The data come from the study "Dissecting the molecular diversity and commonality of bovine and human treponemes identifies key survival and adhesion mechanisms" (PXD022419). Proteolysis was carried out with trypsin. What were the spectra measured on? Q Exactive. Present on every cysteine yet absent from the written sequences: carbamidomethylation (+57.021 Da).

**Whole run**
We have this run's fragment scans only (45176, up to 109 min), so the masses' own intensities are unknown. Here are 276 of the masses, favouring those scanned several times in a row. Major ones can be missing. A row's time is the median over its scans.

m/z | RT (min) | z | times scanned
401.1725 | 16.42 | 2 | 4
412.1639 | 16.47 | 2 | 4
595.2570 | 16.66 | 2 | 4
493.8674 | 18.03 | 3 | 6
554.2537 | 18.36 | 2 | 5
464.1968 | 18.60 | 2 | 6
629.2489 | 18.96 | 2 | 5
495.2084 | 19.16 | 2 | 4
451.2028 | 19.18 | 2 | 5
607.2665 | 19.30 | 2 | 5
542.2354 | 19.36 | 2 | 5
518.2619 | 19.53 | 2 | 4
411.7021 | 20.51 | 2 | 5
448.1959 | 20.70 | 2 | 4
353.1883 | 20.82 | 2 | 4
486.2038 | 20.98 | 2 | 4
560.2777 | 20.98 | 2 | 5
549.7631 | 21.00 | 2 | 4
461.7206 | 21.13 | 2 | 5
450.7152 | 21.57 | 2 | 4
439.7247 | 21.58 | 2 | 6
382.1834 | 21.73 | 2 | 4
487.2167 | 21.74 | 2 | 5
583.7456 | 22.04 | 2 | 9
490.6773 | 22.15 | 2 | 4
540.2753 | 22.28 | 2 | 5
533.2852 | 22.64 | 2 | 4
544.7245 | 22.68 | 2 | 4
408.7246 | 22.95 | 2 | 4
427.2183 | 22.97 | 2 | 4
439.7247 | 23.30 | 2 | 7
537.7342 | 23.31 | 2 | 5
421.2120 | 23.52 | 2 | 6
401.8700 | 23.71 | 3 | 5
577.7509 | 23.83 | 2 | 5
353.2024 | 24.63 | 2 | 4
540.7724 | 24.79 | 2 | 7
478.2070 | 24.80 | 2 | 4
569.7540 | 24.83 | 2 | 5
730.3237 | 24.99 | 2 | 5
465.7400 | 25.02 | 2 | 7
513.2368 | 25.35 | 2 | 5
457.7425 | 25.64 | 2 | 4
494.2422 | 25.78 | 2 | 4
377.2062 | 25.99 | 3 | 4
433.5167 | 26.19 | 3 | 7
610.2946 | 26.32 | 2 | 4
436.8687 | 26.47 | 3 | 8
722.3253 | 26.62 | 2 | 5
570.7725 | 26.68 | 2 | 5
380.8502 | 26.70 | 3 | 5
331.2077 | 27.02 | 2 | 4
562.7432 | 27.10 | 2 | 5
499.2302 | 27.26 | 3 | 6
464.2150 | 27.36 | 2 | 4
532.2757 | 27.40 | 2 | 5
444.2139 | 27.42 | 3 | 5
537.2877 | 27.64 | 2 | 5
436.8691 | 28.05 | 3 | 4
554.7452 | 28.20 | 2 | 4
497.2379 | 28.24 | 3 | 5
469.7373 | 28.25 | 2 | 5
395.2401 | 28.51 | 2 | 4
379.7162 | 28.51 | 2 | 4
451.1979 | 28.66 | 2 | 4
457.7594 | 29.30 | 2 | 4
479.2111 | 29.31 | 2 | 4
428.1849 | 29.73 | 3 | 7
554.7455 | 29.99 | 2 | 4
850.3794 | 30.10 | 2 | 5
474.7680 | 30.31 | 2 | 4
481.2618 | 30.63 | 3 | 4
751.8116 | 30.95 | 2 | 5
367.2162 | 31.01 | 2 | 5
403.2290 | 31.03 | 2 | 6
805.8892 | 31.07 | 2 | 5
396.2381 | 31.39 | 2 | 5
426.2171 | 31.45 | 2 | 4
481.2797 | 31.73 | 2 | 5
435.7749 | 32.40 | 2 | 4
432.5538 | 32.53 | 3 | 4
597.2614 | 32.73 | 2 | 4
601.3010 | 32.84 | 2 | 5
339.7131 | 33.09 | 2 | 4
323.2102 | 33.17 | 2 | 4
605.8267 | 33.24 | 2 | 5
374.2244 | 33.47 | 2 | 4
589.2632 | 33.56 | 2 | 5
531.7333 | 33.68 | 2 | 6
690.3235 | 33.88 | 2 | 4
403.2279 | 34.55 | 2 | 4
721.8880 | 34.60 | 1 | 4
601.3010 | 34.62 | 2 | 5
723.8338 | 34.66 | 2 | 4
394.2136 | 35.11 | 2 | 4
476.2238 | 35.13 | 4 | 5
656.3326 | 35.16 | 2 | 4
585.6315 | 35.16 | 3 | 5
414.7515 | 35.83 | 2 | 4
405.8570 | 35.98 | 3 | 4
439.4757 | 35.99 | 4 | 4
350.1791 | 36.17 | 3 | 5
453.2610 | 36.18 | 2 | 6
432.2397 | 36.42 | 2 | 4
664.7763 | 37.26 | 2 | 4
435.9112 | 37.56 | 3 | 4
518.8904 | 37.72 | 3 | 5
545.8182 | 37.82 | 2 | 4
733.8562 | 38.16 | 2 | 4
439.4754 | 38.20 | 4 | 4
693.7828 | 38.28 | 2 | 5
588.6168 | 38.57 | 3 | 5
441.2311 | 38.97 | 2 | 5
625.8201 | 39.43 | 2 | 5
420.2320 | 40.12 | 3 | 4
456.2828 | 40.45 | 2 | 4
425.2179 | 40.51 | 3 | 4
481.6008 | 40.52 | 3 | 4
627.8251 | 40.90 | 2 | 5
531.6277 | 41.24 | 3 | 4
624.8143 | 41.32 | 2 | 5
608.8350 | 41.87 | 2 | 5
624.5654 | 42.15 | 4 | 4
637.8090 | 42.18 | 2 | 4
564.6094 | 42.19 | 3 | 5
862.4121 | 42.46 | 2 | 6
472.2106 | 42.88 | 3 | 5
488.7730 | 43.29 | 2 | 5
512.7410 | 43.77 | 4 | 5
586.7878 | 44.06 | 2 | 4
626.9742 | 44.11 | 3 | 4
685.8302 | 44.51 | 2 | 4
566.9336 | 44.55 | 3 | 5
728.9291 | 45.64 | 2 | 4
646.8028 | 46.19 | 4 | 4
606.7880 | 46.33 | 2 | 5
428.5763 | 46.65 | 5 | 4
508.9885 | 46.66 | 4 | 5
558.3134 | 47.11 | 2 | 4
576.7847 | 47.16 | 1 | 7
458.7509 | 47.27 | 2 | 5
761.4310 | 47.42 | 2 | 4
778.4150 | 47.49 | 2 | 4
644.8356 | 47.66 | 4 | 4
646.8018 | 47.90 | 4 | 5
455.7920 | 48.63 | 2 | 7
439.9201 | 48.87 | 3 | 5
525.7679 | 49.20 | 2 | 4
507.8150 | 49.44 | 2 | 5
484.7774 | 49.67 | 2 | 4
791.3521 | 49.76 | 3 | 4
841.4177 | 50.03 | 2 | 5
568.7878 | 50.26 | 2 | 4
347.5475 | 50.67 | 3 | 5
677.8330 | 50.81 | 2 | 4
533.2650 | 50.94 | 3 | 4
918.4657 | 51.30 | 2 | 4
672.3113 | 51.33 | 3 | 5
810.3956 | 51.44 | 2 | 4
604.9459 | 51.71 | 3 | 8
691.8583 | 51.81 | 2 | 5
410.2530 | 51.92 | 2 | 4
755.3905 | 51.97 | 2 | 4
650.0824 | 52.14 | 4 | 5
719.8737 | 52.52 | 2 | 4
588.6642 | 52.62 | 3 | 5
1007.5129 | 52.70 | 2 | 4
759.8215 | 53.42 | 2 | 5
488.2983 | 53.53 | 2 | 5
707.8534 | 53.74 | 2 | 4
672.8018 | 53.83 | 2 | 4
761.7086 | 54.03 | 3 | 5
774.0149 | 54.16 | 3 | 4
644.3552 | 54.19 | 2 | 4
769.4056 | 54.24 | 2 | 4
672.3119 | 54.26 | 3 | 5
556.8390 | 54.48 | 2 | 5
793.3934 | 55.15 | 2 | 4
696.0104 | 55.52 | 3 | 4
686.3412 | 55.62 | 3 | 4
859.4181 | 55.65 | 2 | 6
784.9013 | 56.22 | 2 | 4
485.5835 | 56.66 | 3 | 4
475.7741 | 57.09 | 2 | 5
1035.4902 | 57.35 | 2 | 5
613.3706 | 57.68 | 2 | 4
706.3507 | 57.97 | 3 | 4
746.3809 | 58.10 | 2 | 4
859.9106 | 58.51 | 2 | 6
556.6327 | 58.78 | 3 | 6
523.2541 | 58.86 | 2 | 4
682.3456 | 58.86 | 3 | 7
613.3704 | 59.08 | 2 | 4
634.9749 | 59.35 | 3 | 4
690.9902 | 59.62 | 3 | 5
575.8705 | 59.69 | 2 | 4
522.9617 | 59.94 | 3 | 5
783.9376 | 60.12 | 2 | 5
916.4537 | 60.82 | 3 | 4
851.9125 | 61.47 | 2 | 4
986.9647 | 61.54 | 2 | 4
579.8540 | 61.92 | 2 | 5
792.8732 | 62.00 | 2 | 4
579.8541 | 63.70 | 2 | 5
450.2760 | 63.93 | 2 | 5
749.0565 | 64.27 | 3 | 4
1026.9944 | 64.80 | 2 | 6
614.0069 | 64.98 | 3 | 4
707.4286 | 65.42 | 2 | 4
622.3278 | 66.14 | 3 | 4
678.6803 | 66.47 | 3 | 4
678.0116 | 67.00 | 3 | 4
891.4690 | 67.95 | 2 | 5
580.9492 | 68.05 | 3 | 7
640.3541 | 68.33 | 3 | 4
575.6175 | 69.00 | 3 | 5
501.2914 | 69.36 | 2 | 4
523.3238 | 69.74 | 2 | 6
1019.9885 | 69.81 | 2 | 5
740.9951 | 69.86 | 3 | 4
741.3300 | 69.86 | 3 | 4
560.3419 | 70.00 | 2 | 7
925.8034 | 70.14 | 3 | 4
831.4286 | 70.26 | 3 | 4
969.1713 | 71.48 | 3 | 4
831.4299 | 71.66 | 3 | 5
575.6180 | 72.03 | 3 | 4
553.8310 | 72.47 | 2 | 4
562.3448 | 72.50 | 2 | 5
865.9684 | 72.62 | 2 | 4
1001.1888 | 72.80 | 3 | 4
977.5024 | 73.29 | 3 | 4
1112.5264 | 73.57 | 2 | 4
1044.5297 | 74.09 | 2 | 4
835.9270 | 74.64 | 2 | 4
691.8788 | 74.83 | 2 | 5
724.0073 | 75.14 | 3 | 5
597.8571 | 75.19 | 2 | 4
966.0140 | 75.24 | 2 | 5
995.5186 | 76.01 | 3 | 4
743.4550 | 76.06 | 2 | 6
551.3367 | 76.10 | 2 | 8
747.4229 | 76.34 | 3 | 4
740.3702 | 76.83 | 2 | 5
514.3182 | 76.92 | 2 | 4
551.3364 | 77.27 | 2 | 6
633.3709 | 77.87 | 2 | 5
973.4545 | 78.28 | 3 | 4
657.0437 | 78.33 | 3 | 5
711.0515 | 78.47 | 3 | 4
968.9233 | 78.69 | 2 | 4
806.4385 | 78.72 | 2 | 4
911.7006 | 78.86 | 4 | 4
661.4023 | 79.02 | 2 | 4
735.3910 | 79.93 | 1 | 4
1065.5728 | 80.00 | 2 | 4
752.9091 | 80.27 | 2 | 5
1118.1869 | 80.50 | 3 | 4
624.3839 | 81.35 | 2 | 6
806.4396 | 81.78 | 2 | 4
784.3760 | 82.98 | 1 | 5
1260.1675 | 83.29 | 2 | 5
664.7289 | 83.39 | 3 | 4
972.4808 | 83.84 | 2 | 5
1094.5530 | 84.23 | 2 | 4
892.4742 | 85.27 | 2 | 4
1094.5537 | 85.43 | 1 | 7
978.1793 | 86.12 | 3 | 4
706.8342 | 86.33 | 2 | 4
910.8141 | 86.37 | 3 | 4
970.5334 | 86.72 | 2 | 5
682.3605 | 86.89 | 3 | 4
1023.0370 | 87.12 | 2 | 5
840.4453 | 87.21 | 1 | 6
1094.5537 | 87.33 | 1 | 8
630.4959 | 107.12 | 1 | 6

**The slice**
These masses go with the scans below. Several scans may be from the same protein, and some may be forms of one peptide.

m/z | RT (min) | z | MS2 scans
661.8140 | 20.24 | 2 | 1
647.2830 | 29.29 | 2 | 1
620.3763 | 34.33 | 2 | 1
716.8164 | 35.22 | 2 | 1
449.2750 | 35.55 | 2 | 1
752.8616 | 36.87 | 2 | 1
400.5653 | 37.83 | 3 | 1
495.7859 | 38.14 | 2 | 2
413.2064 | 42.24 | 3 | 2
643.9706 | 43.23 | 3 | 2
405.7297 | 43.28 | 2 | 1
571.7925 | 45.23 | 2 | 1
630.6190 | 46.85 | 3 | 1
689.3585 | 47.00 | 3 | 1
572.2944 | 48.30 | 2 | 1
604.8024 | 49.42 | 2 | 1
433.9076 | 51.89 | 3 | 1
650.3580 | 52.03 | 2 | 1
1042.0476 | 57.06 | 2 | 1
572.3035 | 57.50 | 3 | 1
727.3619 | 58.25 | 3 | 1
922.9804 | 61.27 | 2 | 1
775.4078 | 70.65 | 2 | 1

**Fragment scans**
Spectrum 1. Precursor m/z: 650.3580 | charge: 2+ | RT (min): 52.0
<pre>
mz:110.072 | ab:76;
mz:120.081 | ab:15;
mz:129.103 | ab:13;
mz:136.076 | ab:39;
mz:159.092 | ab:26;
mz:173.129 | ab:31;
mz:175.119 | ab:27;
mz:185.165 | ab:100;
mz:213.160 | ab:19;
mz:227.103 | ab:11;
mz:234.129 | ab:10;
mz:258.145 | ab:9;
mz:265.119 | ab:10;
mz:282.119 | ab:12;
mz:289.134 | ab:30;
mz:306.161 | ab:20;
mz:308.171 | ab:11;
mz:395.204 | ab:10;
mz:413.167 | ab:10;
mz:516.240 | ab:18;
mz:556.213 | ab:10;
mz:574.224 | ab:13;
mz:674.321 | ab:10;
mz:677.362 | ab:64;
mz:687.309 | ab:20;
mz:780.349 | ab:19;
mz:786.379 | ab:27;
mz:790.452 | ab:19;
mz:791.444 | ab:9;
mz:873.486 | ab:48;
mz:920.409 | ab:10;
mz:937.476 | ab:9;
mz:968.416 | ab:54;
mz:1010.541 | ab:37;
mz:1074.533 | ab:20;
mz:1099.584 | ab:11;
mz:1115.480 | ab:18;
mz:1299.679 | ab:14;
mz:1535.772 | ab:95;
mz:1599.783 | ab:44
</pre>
Peptide call: SLGALLAHFENK
Certainty: 90%
Other candidates: none in contention
Protein: Glucose-6-phosphate isomerase (pgi, S6A839, Treponema pedis)
What each peak is: Imm-H = 110.072, Imm-F = 120.081, y1-H2O = 129.103, a2 = 173.129, b3 = 258.145, y5 = 674.321, y10 = 1099.584
Further peaks fit a co-eluting peptide: WFGMTYPEDR (2+, m/z 651.29): y1 = 175.119, y4 = 516.240, y6 = 780.349, y8 = 968.416, y9 = 1115.480

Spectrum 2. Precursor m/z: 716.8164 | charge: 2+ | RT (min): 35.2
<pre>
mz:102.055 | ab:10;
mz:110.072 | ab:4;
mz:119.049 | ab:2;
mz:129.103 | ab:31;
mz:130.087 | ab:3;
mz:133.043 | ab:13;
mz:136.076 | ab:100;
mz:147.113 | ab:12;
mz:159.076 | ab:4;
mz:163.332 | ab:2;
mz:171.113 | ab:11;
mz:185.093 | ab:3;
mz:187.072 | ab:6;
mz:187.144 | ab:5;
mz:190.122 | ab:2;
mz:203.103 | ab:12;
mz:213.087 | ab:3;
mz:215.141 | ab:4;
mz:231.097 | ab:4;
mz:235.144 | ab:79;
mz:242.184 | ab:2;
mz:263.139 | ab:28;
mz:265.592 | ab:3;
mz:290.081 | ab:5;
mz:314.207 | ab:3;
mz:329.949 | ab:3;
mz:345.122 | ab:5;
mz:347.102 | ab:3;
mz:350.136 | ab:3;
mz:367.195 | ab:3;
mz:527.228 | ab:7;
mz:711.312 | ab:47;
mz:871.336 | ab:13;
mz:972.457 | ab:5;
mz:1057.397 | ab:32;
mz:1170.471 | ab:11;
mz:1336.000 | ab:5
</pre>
Peptide call: YVLGECPSCGYK
Certainty: 99%
Other candidates: none in contention
Protein: Methionine--tRNA ligase (metG, S5ZL14, Treponema pedis)
What each peak is: Imm-E = 102.055, y1-H2O = 129.103, y1-NH3 = 130.087, Imm-C(cam) = 133.043, Imm-Y = 136.076, y1 = 147.113, int GE-CO = 159.076, int LG = 171.113, int PS = 185.093, int GE = 187.072, a2 = 235.144, b2 = 263.139, int EC = 290.081, int CPS = 345.122, int GEC = 347.102, y3 = 367.195, y4 = 527.228, y6 = 711.312, y7 = 871.336, y9 = 1057.397, y10 = 1170.471

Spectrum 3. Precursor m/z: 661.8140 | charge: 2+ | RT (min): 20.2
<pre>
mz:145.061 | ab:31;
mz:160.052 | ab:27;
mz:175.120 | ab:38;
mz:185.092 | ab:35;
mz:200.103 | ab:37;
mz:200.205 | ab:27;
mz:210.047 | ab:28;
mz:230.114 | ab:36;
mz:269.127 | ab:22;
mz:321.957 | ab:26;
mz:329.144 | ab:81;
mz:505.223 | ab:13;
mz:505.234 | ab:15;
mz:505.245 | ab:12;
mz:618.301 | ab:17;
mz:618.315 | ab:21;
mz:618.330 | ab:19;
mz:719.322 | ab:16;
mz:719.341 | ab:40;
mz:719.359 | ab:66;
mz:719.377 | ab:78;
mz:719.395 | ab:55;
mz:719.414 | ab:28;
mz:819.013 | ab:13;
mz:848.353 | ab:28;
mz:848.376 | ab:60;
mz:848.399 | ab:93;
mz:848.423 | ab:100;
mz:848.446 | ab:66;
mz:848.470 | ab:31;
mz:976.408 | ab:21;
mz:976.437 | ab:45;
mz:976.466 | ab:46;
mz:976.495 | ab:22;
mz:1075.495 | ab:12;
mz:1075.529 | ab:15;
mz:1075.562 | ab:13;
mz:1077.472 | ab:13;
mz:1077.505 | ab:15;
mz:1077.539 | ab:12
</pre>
Peptide call: SGTTQETLSNER
Certainty: 99%
Other candidates: none in contention
Protein: Glucose-6-phosphate isomerase (pgi, S6A839, Treponema pedis)
What each peak is: b2 = 145.061, y1 = 175.120, b4-H2O = 329.144, y4 = 505.234, y11++ = 618.301, y5 = 618.315, y6 = 719.377, y7 = 848.399, y8 = 976.466, y9 = 1077.505

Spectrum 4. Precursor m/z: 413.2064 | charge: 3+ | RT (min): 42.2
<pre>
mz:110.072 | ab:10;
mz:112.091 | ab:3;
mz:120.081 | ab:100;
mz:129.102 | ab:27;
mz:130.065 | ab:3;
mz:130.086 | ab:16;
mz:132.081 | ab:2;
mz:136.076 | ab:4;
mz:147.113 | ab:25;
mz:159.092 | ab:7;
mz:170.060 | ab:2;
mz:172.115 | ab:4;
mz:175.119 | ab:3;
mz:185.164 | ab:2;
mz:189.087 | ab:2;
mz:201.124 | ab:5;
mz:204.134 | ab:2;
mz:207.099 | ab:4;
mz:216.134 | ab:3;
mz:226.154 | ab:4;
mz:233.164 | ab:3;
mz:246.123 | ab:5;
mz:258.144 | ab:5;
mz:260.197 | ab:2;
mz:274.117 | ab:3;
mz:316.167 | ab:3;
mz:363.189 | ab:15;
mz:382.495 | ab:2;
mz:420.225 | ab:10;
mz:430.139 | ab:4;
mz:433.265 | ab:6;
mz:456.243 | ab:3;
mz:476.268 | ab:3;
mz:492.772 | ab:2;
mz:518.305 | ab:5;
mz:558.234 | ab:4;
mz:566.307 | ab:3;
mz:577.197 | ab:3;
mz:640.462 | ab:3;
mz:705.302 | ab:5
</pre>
Peptide call: KPCGDFLSWK
Certainty: 75%
Other candidates: none in contention
Protein: Methionine--tRNA ligase (metG, S5ZL14, Treponema pedis), if the peptide is right
What each peak is: Imm-F = 120.081, y1-H2O = 129.102, y1-NH3 = 130.086, y1 = 147.113, Imm-W = 159.092, int LS = 201.124, b2 = 226.154, int SW-CO = 246.123, int SW = 274.117, y2-NH3 = 316.167, y3 = 420.225, int PCGD = 430.139, b5 = 558.234, b6 = 705.302

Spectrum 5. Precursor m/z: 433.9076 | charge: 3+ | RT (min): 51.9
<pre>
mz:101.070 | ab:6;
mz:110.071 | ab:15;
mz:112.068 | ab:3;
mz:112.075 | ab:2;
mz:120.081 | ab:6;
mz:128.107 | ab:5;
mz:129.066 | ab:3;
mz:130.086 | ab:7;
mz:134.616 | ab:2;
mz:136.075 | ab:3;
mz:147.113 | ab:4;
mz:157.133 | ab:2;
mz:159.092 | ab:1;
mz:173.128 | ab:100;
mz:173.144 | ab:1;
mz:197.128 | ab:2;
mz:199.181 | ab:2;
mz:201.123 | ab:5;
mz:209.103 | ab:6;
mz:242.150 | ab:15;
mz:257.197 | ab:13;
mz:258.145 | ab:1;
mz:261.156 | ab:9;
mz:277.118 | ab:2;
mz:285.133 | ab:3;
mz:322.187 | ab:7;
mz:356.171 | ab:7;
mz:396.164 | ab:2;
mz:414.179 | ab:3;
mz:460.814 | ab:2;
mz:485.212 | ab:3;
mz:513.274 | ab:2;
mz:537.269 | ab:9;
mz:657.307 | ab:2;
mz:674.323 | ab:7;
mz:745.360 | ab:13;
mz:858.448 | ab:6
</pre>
Peptide call: SLGALLAHFENK
Certainty: 99%
Other candidates: none in contention
Protein: Glucose-6-phosphate isomerase (pgi, S6A839, Treponema pedis)
What each peak is: int GA-CO = 101.070, Imm-H = 110.071, Imm-F = 120.081, int GA = 129.066, y1-NH3 = 130.086, y1 = 147.113, a2 = 173.128, b2 = 201.123, int AH = 209.103, int LGA = 242.150, b3 = 258.145, y2 = 261.156, int FE = 277.118, int HF = 285.133, int LAH = 322.187, int AHF = 356.171, int HFE-H2O = 396.164, int HFE = 414.179, int AHFE = 485.212, y9-NH3++ = 513.274, y4 = 537.269, y5-NH3 = 657.307, y5 = 674.323, y6 = 745.360, y7 = 858.448

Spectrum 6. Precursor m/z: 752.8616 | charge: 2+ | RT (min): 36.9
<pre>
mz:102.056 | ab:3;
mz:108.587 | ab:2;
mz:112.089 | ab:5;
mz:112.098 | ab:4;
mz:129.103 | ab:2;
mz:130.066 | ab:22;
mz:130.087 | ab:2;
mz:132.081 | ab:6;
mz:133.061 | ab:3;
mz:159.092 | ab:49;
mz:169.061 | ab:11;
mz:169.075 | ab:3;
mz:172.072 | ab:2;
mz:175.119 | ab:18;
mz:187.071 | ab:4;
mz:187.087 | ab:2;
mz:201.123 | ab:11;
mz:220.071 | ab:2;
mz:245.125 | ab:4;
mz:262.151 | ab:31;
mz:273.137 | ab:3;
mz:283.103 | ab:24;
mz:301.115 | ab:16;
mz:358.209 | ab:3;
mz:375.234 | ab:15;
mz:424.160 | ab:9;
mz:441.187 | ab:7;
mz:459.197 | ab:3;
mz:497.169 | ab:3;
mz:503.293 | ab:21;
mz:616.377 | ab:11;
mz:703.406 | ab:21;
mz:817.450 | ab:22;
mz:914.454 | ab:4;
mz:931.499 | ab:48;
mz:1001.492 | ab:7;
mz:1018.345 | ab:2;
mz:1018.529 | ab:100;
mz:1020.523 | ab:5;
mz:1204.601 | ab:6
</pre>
Peptide call: EGNWSNNSIQISR
Certainty: 99%
Other candidates: none in contention
Protein: Methionine--tRNA ligase (metG, S5ZL14, Treponema pedis)
What each peak is: a1 = 102.056, Imm-W = 159.092, b2-H2O = 169.061, int GN = 172.072, y1 = 175.119, b2 = 187.071, int SI = 201.123, y2-NH3 = 245.125, y2 = 262.151, b3-H2O = 283.103, b3 = 301.115, y3-NH3 = 358.209, y3 = 375.234, y4 = 503.293, y5 = 616.377, y6 = 703.406, y7 = 817.450, y8-NH3 = 914.454, y8 = 931.499, y9-NH3 = 1001.492, y9 = 1018.529, y10 = 1204.601

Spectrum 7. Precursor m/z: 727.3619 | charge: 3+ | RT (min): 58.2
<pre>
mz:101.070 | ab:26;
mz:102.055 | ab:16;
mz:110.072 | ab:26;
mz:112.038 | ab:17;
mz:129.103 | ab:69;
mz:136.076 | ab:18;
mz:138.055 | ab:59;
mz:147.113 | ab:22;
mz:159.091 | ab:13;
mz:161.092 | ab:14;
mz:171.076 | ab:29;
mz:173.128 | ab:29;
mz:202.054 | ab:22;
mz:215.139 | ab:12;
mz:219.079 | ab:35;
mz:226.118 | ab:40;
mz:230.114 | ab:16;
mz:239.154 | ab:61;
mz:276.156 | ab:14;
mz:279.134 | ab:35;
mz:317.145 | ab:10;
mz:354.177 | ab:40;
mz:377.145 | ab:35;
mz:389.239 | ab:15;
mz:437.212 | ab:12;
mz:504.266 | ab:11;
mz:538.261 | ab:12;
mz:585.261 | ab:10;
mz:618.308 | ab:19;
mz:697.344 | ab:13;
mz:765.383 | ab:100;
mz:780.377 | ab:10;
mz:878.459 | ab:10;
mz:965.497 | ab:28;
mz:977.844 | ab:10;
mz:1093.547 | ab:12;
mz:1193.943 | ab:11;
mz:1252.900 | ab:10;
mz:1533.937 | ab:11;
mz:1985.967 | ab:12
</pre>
Peptide call: TSTPQQTEITQSIFNDLEK
Certainty: 99%
Other candidates: none in contention
Protein: Methionine--tRNA ligase (metG, S5ZL14, Treponema pedis)
What each peak is: Imm-Q = 101.070, Imm-E = 102.055, y1-H2O = 129.103, y1 = 147.113, a2 = 161.092, b2-H2O = 171.076, y2 = 276.156, int TQS = 317.145, int PQQ = 354.177, int FND = 377.145, y3 = 389.239, y4 = 504.266, y5 = 618.308, y6 = 765.383, y7 = 878.459, y8 = 965.497, y9 = 1093.547

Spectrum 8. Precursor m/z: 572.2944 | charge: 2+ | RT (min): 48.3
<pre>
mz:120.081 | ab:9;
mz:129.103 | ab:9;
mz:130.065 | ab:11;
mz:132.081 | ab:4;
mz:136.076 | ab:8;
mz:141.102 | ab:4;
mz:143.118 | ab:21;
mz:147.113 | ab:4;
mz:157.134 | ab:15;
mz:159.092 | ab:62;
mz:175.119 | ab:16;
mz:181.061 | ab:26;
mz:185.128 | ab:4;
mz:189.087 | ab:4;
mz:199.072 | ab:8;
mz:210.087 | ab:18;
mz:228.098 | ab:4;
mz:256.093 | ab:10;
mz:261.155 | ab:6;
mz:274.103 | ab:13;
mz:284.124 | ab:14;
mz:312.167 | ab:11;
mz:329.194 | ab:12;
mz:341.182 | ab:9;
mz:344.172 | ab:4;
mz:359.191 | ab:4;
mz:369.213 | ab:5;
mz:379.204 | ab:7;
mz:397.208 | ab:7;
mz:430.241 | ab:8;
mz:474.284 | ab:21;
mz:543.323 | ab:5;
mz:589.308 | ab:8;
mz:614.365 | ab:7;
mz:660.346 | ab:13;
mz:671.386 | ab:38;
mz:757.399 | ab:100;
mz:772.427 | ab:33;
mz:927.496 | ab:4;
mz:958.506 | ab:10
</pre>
Peptide call: ESGIPADIWR
Certainty: 99%
Other candidates: none in contention
Protein: Methionine--tRNA ligase (metG, S5ZL14, Treponema pedis)
What each peak is: Imm-W = 159.092, y1 = 175.119, a2 = 189.087, b2-H2O = 199.072, b3-H2O = 256.093, b3 = 274.103, int PAD = 284.124, y2-NH3 = 344.172, y6++ = 379.204, int IPAD = 397.208, y3 = 474.284, y4 = 589.308, y5 = 660.346, y6 = 757.399, y8 = 927.496

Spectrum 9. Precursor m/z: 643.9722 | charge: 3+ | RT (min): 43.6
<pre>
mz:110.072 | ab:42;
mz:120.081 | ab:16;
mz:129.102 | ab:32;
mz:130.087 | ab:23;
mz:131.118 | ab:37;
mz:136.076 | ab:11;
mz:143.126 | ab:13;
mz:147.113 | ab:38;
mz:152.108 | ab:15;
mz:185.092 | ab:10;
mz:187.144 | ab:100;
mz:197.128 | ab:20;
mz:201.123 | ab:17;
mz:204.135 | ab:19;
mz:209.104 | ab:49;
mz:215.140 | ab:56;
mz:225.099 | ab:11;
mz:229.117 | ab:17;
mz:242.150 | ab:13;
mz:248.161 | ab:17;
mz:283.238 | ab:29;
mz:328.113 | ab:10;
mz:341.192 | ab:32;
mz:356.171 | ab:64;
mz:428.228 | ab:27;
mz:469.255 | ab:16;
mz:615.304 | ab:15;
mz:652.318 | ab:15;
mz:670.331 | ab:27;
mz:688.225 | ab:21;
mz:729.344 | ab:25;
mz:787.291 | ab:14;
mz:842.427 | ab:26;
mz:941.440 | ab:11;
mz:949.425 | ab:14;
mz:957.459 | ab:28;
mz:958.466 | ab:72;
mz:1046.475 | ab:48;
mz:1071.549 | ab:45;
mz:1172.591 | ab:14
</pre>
Peptide call: AHFISNVDPDDCAEVLK
Certainty: 90%
Other candidates: none in contention
Protein: Glucose-6-phosphate isomerase (pgi, S6A839, Treponema pedis)
What each peak is: Imm-H = 110.072, Imm-F = 120.081, y1-H2O = 129.102, y1-NH3 = 130.087, y1 = 147.113, b2 = 209.104, int DPD = 328.113, b3 = 356.171, b4 = 469.255, b6-H2O = 652.318, b6 = 670.331, int PDDCAE = 688.225, y8 = 949.425, y9 = 1046.475

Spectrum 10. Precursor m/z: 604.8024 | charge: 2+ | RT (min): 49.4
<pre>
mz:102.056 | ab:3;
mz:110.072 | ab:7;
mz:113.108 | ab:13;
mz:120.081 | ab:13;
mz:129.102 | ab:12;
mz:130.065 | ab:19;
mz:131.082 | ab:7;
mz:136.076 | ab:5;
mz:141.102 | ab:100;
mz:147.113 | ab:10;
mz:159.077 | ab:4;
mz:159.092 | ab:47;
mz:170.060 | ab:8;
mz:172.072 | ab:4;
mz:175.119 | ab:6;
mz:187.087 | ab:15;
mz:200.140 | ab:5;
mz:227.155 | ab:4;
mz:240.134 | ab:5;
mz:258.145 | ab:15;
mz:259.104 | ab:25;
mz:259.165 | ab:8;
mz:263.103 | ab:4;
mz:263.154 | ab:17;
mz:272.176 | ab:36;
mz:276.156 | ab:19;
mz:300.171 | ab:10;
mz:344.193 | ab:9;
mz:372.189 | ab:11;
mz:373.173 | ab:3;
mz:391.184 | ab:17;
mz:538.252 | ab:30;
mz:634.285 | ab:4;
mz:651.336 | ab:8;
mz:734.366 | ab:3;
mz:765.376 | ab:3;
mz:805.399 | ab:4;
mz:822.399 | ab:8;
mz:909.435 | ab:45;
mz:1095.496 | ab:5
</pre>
Peptide call: IWSGNIFDEK
Certainty: 99%
Other candidates: none in contention
Protein: Methionine--tRNA ligase (metG, S5ZL14, Treponema pedis)
What each peak is: Imm-E = 102.056, Imm-F = 120.081, y1-H2O = 129.102, y1 = 147.113, Imm-W = 159.092, int GN = 172.072, y2-H2O = 258.145, int SGN = 259.104, int FD = 263.103, a2 = 272.176, y2 = 276.156, b2 = 300.171, int SGNI = 372.189, y3-H2O = 373.173, y3 = 391.184, y4 = 538.252, y5 = 651.336, y6 = 765.376, y7 = 822.399, y8 = 909.435

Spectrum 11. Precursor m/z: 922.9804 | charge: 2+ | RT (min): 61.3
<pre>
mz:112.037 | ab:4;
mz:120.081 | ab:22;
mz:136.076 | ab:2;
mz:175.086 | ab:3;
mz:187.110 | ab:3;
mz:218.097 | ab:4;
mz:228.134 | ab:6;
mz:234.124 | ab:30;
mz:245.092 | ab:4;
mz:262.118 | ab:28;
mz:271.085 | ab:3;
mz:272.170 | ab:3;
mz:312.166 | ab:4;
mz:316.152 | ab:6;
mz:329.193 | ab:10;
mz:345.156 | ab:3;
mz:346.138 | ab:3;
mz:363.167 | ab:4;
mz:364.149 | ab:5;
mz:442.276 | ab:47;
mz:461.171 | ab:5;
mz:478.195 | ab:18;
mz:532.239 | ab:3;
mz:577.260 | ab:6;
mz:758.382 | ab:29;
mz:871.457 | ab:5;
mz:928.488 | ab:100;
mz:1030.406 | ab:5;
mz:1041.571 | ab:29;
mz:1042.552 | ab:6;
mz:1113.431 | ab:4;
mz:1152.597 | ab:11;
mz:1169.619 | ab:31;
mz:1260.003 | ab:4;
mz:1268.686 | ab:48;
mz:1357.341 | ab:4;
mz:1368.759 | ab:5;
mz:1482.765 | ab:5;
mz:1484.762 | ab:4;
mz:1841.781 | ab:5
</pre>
Peptide call: NFTDVVQIGIGGSDLGPR
Certainty: 99%
Other candidates: none in contention
Protein: Glucose-6-phosphate isomerase (pgi, S6A839, Treponema pedis)
What each peak is: Imm-F = 120.081, int VQ = 228.134, a2 = 234.124, b2-NH3 = 245.092, b2 = 262.118, y2 = 272.170, y3-NH3 = 312.166, int TDV = 316.152, y3 = 329.193, b3-H2O = 345.156, b3-NH3 = 346.138, b3 = 363.167, int FTD = 364.149, y4 = 442.276, b4-NH3 = 461.171, b4 = 478.195, b5 = 577.260, y8 = 758.382, y9 = 871.457, y10 = 928.488, y11 = 1041.571, y12-NH3 = 1152.597, y12 = 1169.619, y13 = 1268.686, y15 = 1482.765

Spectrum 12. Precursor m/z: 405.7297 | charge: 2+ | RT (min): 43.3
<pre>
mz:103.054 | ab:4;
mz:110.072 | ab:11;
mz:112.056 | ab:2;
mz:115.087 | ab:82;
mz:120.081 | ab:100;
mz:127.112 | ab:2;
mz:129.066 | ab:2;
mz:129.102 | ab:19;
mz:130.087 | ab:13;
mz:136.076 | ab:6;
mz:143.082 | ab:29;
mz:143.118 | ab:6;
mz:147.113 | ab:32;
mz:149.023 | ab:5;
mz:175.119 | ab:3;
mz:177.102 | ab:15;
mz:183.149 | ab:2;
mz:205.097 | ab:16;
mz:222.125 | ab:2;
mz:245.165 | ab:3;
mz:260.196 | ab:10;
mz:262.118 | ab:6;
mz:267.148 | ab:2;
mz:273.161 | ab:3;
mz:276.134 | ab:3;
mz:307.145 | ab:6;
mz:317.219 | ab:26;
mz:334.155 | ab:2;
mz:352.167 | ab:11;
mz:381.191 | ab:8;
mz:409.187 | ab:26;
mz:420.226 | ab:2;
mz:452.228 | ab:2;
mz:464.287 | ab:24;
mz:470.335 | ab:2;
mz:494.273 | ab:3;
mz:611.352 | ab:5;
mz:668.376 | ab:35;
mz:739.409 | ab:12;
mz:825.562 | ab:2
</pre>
Peptide call: AAGFFGIK
Certainty: 99%
Other candidates: none in contention
Protein: Methionine--tRNA ligase (metG, S5ZL14, Treponema pedis)
What each peak is: a2 = 115.087, Imm-F = 120.081, int AG = 129.066, y1-H2O = 129.102, y1-NH3 = 130.087, b2 = 143.082, y1 = 147.113, int GF-CO = 177.102, int GF = 205.097, y2 = 260.196, int AGF = 276.134, y3 = 317.219, int GFF = 352.167, int GFFG = 409.187, y4 = 464.287, y5 = 611.352, y6 = 668.376, y7 = 739.409

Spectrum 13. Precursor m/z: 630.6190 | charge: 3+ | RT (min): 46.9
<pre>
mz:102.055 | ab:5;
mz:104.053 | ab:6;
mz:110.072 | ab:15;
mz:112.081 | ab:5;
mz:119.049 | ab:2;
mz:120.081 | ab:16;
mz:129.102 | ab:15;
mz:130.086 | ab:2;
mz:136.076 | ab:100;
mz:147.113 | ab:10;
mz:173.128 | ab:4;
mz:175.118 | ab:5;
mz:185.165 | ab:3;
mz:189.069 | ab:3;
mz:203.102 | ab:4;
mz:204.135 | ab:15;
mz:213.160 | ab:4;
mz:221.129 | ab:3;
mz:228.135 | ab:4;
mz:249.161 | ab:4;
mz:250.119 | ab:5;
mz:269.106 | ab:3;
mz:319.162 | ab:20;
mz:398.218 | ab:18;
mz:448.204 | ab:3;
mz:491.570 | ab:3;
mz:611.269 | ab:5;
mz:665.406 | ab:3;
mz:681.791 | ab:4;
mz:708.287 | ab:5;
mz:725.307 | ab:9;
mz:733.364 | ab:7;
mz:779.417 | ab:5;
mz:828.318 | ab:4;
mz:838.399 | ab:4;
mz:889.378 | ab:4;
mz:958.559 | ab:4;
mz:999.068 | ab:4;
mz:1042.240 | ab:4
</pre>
Peptide call: LFHMSGSEYLNYEN(deam)GK
Certainty: 99%
Other candidates: none in contention
Protein: Methionine--tRNA ligase (metG, S5ZL14, Treponema pedis)
What each peak is: Imm-E = 102.055, Imm-M = 104.053, Imm-H = 110.072, Imm-F = 120.081, y1-H2O = 129.102, y1-NH3 = 130.086, Imm-Y = 136.076, y1 = 147.113, y2 = 204.135, int LN = 228.135, int HM = 269.106, y3 = 319.162, b3 = 398.218, y4 = 448.204, y5 = 611.269, y6-NH3 = 708.287, y6 = 725.307, y7 = 838.399, b8 = 889.378

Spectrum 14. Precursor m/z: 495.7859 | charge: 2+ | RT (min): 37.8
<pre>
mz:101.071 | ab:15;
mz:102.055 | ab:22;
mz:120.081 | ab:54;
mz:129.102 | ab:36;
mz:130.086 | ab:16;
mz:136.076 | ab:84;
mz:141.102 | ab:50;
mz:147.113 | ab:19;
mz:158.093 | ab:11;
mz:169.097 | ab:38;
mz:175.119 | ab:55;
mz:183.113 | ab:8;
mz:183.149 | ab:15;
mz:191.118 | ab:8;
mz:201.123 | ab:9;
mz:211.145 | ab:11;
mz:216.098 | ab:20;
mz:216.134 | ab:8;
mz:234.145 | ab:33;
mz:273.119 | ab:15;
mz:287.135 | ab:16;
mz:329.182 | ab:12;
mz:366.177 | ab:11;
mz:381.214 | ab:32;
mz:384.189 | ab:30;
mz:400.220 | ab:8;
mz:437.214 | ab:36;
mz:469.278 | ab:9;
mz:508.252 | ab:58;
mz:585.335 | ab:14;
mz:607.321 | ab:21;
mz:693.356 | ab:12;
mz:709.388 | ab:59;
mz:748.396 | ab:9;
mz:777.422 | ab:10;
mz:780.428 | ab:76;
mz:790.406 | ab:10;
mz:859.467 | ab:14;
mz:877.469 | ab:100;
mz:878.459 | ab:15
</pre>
Peptide call: IPASQIFSK
Certainty: 99%
Other candidates: none in contention
Protein: Methionine--tRNA ligase (metG, S5ZL14, Treponema pedis)
What each peak is: Imm-Q = 101.071, Imm-F = 120.081, y1-H2O = 129.102, y1-NH3 = 130.086, int PA-CO = 141.102, y1 = 147.113, int PA = 169.097, a2 = 183.149, b2 = 211.145, int SQ = 216.098, y2-H2O = 216.134, y2 = 234.145, int ASQ = 287.135, int SQI = 329.182, y3 = 381.214, int PASQ = 384.189, int ASQI = 400.220, y6 = 709.388, y7 = 780.428, y8-H2O = 859.467
Further peaks fit a co-eluting peptide: KLQASGYEVAFDR (3+, m/z 495.26): y1 = 175.119, y3 = 437.214, y4 = 508.252, b6 = 585.335, y5 = 607.321, b7 = 748.396

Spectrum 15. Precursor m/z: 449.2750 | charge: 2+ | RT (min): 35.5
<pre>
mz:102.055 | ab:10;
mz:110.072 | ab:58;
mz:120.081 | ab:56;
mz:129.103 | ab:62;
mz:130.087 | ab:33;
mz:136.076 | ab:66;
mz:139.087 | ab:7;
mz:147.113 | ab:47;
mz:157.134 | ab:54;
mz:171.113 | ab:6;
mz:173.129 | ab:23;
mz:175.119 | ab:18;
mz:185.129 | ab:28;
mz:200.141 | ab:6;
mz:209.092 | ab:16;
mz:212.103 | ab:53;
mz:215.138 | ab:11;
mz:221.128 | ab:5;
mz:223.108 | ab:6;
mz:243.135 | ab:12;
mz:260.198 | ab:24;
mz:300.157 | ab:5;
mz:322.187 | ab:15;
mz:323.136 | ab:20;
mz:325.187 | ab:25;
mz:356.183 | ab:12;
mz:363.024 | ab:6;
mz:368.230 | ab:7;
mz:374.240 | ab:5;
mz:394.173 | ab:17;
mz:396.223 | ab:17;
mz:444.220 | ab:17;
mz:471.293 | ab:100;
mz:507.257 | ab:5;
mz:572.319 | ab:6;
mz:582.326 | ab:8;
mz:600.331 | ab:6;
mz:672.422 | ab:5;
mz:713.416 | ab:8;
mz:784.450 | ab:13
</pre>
Peptide call: LALEPNIK
Certainty: 99%
Other candidates: none in contention
Protein: Glucose-6-phosphate isomerase (pgi, S6A839, Treponema pedis)
What each peak is: Imm-E = 102.055, y1-H2O = 129.103, y1-NH3 = 130.087, y1 = 147.113, a2 = 157.134, b2 = 185.129, y2 = 260.198, int PNI = 325.187, y3 = 374.240, y4 = 471.293, y5-H2O = 582.326, y5 = 600.331, y6 = 713.416, y7 = 784.450

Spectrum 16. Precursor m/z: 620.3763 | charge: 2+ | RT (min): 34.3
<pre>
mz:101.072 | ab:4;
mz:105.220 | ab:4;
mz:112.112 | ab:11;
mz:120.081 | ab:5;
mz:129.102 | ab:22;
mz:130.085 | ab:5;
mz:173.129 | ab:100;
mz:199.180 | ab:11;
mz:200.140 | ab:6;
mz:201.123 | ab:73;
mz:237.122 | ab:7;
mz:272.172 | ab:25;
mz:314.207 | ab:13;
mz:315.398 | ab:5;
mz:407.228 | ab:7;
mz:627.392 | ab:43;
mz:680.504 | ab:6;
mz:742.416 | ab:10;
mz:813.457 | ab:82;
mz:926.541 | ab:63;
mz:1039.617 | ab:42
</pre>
Peptide call: TVIIADNLKPR
Certainty: 99%
Other candidates: none in contention
Protein: Methionine--tRNA ligase (metG, S5ZL14, Treponema pedis)
What each peak is: a2 = 173.129, b2 = 201.123, y2 = 272.172, b3 = 314.207, y7++ = 407.228, y5 = 627.392, y6 = 742.416, y7 = 813.457, y8 = 926.541, y9 = 1039.617

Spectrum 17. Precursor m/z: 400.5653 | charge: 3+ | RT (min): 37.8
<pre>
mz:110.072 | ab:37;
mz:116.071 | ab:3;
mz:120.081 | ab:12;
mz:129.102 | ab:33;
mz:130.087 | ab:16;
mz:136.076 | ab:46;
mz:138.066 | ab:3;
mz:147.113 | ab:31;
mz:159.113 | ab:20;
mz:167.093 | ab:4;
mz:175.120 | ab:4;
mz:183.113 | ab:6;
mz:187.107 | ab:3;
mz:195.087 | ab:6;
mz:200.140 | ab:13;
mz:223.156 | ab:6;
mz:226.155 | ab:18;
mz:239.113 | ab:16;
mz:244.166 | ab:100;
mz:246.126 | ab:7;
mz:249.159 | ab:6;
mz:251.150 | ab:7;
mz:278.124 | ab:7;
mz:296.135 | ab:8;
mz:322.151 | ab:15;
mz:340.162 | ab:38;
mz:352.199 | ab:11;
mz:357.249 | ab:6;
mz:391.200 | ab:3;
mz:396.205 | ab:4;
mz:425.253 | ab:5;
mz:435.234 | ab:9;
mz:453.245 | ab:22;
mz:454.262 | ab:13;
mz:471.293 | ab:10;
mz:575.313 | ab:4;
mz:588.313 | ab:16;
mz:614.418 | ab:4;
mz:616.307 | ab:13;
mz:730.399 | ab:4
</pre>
Peptide call: TTHLYINLPK
Certainty: 99%
Other candidates: none in contention
Protein: Methionine--tRNA ligase (metG, S5ZL14, Treponema pedis)
What each peak is: Imm-H = 110.072, y1-H2O = 129.102, y1-NH3 = 130.087, Imm-Y = 136.076, y1 = 147.113, int HL-CO = 223.156, y2-H2O = 226.155, int TH = 239.113, y2 = 244.166, int HL = 251.150, b3-H2O = 322.151, b3 = 340.162, int THL = 352.199, y3 = 357.249, int YIN = 391.200, a4 = 425.253, b4-H2O = 435.234, b4 = 453.245, y4-NH3 = 454.262, y4 = 471.293, a5 = 588.313, b5 = 616.307

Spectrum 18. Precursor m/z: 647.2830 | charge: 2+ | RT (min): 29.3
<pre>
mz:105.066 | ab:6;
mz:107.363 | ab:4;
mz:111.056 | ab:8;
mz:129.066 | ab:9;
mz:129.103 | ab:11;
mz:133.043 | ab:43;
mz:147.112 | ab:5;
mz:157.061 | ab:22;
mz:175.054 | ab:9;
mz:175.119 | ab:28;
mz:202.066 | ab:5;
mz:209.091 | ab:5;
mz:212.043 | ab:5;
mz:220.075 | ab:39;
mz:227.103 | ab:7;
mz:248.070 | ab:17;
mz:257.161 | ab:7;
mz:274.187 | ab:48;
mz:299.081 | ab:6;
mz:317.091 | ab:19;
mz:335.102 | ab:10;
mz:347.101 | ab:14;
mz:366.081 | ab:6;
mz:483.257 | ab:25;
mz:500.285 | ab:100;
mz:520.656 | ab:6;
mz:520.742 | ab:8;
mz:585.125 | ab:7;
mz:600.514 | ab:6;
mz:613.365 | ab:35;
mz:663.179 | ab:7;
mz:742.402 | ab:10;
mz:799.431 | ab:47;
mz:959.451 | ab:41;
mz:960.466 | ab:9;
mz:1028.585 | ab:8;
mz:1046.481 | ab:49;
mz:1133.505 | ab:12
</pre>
Peptide call: CSSCGEIPEVR
Certainty: 99%
Other candidates: none in contention
Protein: Methionine--tRNA ligase (metG, S5ZL14, Treponema pedis)
What each peak is: a1 = 133.043, y1 = 175.119, int PE-H2O = 209.091, a2 = 220.075, int PE = 227.103, b2 = 248.070, y2-NH3 = 257.161, y2 = 274.187, b3-H2O = 317.091, b3 = 335.102, int CGE = 347.101, y4-NH3 = 483.257, y4 = 500.285, y5 = 613.365, b6-H2O = 663.179, y6 = 742.402, y7 = 799.431, y8 = 959.451, y9 = 1046.481

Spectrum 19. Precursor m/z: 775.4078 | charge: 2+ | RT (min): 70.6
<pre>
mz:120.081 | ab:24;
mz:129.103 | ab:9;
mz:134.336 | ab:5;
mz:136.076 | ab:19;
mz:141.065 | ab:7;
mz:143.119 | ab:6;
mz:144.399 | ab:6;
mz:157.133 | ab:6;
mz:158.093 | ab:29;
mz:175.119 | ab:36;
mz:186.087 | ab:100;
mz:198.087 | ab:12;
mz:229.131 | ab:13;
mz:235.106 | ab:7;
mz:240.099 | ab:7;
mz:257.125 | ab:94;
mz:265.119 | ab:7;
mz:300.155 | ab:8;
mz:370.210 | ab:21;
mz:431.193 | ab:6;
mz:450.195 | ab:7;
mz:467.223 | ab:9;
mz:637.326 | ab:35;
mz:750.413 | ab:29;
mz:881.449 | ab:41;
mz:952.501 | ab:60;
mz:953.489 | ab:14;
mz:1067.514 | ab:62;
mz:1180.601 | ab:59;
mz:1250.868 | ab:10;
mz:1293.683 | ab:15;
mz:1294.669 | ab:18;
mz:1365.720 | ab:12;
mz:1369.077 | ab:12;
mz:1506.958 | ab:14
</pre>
Peptide call: NAALLDAMLGIYER
Certainty: 99%
Other candidates: none in contention
Protein: Glucose-6-phosphate isomerase (pgi, S6A839, Treponema pedis)
What each peak is: Imm-Y = 136.076, a2 = 158.093, y1 = 175.119, b2 = 186.087, a3 = 229.131, b3-NH3 = 240.099, b3 = 257.125, int LDA = 300.155, b4 = 370.210, int LDAM = 431.193, y3-NH3 = 450.195, y3 = 467.223, y5 = 637.326, y6 = 750.413, y7 = 881.449, y8 = 952.501, y9 = 1067.514, y10 = 1180.601, y11 = 1293.683

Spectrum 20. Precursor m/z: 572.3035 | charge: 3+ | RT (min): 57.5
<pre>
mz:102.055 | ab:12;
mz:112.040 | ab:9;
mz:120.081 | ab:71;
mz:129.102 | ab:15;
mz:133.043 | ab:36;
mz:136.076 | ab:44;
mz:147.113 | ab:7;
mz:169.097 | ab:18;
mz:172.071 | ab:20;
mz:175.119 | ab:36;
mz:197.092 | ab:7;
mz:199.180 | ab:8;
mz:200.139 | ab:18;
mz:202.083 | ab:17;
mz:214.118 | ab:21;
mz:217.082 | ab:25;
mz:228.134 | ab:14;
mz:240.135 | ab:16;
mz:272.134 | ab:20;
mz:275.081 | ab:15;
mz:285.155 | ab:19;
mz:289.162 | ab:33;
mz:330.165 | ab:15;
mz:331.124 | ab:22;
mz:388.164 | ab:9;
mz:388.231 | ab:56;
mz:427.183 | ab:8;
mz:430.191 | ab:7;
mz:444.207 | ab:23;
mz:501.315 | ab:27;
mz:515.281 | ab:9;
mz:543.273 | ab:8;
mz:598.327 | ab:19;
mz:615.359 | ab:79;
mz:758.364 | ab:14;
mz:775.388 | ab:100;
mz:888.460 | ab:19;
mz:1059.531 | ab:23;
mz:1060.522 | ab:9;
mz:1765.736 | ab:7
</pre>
Peptide call: VNSELIGNLCNLVNR
Certainty: 99%
Other candidates: none in contention
Protein: Methionine--tRNA ligase (metG, S5ZL14, Treponema pedis)
What each peak is: Imm-E = 102.055, Imm-C(cam) = 133.043, int GN = 172.071, y1 = 175.119, b2-NH3 = 197.092, int NL-CO = 200.139, int NS = 202.083, b2 = 214.118, int SE = 217.082, int NL = 228.134, y2-NH3 = 272.134, int CN = 275.081, int IGN = 285.155, y2 = 289.162, int SEL = 330.165, int NSE = 331.124, int NLC = 388.164, y3 = 388.231, b4 = 430.191, int NSEL = 444.207, y4 = 501.315, a5 = 515.281, b5 = 543.273, y5-NH3 = 598.327, y5 = 615.359, y6-NH3 = 758.364, y6 = 775.388, y7 = 888.460, y9 = 1059.531

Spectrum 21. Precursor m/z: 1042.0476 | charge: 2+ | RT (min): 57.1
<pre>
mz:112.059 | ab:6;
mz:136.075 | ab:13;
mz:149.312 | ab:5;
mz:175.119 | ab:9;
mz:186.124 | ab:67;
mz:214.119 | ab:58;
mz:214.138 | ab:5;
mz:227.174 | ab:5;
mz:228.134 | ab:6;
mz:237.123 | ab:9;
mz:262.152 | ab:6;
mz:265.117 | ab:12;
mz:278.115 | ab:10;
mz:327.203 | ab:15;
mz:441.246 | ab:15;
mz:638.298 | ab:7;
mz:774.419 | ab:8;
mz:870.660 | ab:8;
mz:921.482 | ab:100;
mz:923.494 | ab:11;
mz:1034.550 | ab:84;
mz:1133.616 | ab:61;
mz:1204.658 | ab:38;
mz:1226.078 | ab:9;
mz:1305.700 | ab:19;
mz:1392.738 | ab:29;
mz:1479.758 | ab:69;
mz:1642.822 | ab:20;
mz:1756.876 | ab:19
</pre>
Peptide call: NVLNYSSTAVLPYSQALSR
Certainty: 99%
Other candidates: none in contention
Protein: Glucose-6-phosphate isomerase (pgi, S6A839, Treponema pedis)
What each peak is: Imm-Y = 136.075, y1 = 175.119, a2 = 186.124, b2 = 214.119, int LN = 228.134, y2 = 262.152, b3 = 327.203, b4 = 441.246, y8 = 921.482, y9 = 1034.550, y10 = 1133.616, y11 = 1204.658, y12 = 1305.700, y13 = 1392.738, y14 = 1479.758, y15 = 1642.822, y16 = 1756.876

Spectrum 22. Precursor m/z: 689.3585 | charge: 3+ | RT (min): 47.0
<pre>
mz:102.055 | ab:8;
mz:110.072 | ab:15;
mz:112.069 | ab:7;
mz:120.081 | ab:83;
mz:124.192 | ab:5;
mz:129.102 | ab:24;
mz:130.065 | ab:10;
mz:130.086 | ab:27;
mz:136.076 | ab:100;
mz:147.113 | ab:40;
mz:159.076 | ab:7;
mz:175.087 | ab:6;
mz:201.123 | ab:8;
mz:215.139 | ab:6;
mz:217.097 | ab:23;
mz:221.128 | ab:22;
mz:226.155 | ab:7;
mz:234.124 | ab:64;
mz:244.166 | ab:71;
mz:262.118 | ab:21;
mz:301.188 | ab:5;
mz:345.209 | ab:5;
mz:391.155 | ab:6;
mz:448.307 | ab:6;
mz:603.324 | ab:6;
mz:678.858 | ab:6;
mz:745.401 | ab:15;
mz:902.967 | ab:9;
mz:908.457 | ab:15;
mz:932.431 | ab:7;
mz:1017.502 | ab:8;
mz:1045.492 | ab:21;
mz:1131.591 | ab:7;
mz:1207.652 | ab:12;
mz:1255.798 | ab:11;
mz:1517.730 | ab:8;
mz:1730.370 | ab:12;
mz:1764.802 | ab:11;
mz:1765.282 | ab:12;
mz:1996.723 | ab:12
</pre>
Peptide call: NFEGGRPSSLIYGETLTPK
Certainty: 99%
Other candidates: none in contention
Protein: Glucose-6-phosphate isomerase (pgi, S6A839, Treponema pedis)
What each peak is: Imm-E = 102.055, Imm-F = 120.081, y1-H2O = 129.102, y1-NH3 = 130.086, Imm-Y = 136.076, y1 = 147.113, int SL = 201.123, a2 = 234.124, y2 = 244.166, b2 = 262.118, y3 = 345.209, b3 = 391.155, y7 = 745.401, y17++ = 902.967, y8 = 908.457, b9 = 932.431, a10 = 1017.502, b10 = 1045.492

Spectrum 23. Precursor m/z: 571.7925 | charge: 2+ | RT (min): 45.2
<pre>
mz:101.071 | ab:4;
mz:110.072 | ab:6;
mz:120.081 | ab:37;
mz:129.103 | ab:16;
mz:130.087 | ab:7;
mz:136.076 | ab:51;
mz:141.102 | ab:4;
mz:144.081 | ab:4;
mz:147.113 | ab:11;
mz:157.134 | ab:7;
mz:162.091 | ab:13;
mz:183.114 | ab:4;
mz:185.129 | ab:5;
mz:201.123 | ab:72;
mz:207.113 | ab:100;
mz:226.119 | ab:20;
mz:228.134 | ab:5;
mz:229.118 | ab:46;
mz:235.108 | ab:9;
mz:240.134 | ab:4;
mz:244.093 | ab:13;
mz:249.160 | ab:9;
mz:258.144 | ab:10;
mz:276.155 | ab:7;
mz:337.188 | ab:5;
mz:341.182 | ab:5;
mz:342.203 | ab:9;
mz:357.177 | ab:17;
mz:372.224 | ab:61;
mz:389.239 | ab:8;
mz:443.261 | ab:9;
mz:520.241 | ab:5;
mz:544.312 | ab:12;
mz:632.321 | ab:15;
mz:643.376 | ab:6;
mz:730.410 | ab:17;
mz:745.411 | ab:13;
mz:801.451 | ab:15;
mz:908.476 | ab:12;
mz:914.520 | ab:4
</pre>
Peptide call: SFYLNELEK
Certainty: 99%
Other candidates: none in contention
Protein: Glucose-6-phosphate isomerase (pgi, S6A839, Treponema pedis)
What each peak is: Imm-F = 120.081, y1-H2O = 129.103, y1-NH3 = 130.087, Imm-Y = 136.076, y1 = 147.113, a2 = 207.113, int LN = 228.134, b2 = 235.108, int NE = 244.093, y2-H2O = 258.144, y2 = 276.155, int LNE = 357.177, y3 = 389.239, int YLNE = 520.241, y5 = 632.321, y6 = 745.411, y7 = 908.476
Further peaks fit a co-eluting peptide: DLLASVTAPQK (2+, m/z 571.83): b2 = 229.118, b3 = 342.203, y3 = 372.224, y4 = 443.261, y5 = 544.312, y6 = 643.376, y7 = 730.410, y8 = 801.451

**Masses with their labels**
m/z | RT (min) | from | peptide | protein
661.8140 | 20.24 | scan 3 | SGTTQETLSNER | pgi
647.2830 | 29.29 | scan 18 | CSSCGEIPEVR | metG
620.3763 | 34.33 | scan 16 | TVIIADNLKPR | metG
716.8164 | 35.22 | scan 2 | YVLGECPSCGYK | metG
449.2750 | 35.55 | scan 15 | LALEPNIK | pgi
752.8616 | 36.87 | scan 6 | EGNWSNNSIQISR | metG
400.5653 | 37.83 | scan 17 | TTHLYINLPK | metG
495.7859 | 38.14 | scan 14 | IPASQIFSK | metG
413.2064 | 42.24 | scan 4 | KPCGDFLSWK (uncertain) | metG, if the peptide is right
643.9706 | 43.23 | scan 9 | AHFISNVDPDDCAEVLK | pgi
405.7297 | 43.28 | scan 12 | AAGFFGIK | metG
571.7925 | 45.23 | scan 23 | SFYLNELEK | pgi
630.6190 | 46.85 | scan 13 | LFHMSGSEYLNYEN(deam)GK | metG
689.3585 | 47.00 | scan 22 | NFEGGRPSSLIYGETLTPK | pgi
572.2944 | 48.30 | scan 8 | ESGIPADIWR | metG
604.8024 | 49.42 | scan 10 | IWSGNIFDEK | metG
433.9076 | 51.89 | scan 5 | SLGALLAHFENK | pgi
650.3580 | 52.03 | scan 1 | SLGALLAHFENK | pgi
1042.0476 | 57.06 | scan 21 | NVLNYSSTAVLPYSQALSR | pgi
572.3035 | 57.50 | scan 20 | VNSELIGNLCNLVNR | metG
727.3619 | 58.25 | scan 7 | TSTPQQTEITQSIFNDLEK | metG
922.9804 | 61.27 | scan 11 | NFTDVVQIGIGGSDLGPR | pgi
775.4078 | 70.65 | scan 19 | NAALLDAMLGIYER | pgi

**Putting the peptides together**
- Scans 1, 3, 5, 9, 11, 15, 19, 21, 22 and 23: 9 peptides of Glucose-6-phosphate isomerase (pgi, S6A839, Treponema pedis). These scans cover residues 116-124, 144-161, 181-197, 212-223, 303-310, 312-344 and 449-479 of its 525 residues.
- Scans 2, 6, 7, 8, 10, 12, 13, 14, 16, 17, 18 and 20: 12 peptides of Methionine--tRNA ligase (metG, S5ZL14, Treponema pedis). These scans cover residues 96-114, 139-150, 174-184, 186-195, 210-222, 321-336, 352-361, 385-399, 523-540, 616-624 and 677-687 of its 794 residues. Scan 4 may belong here too.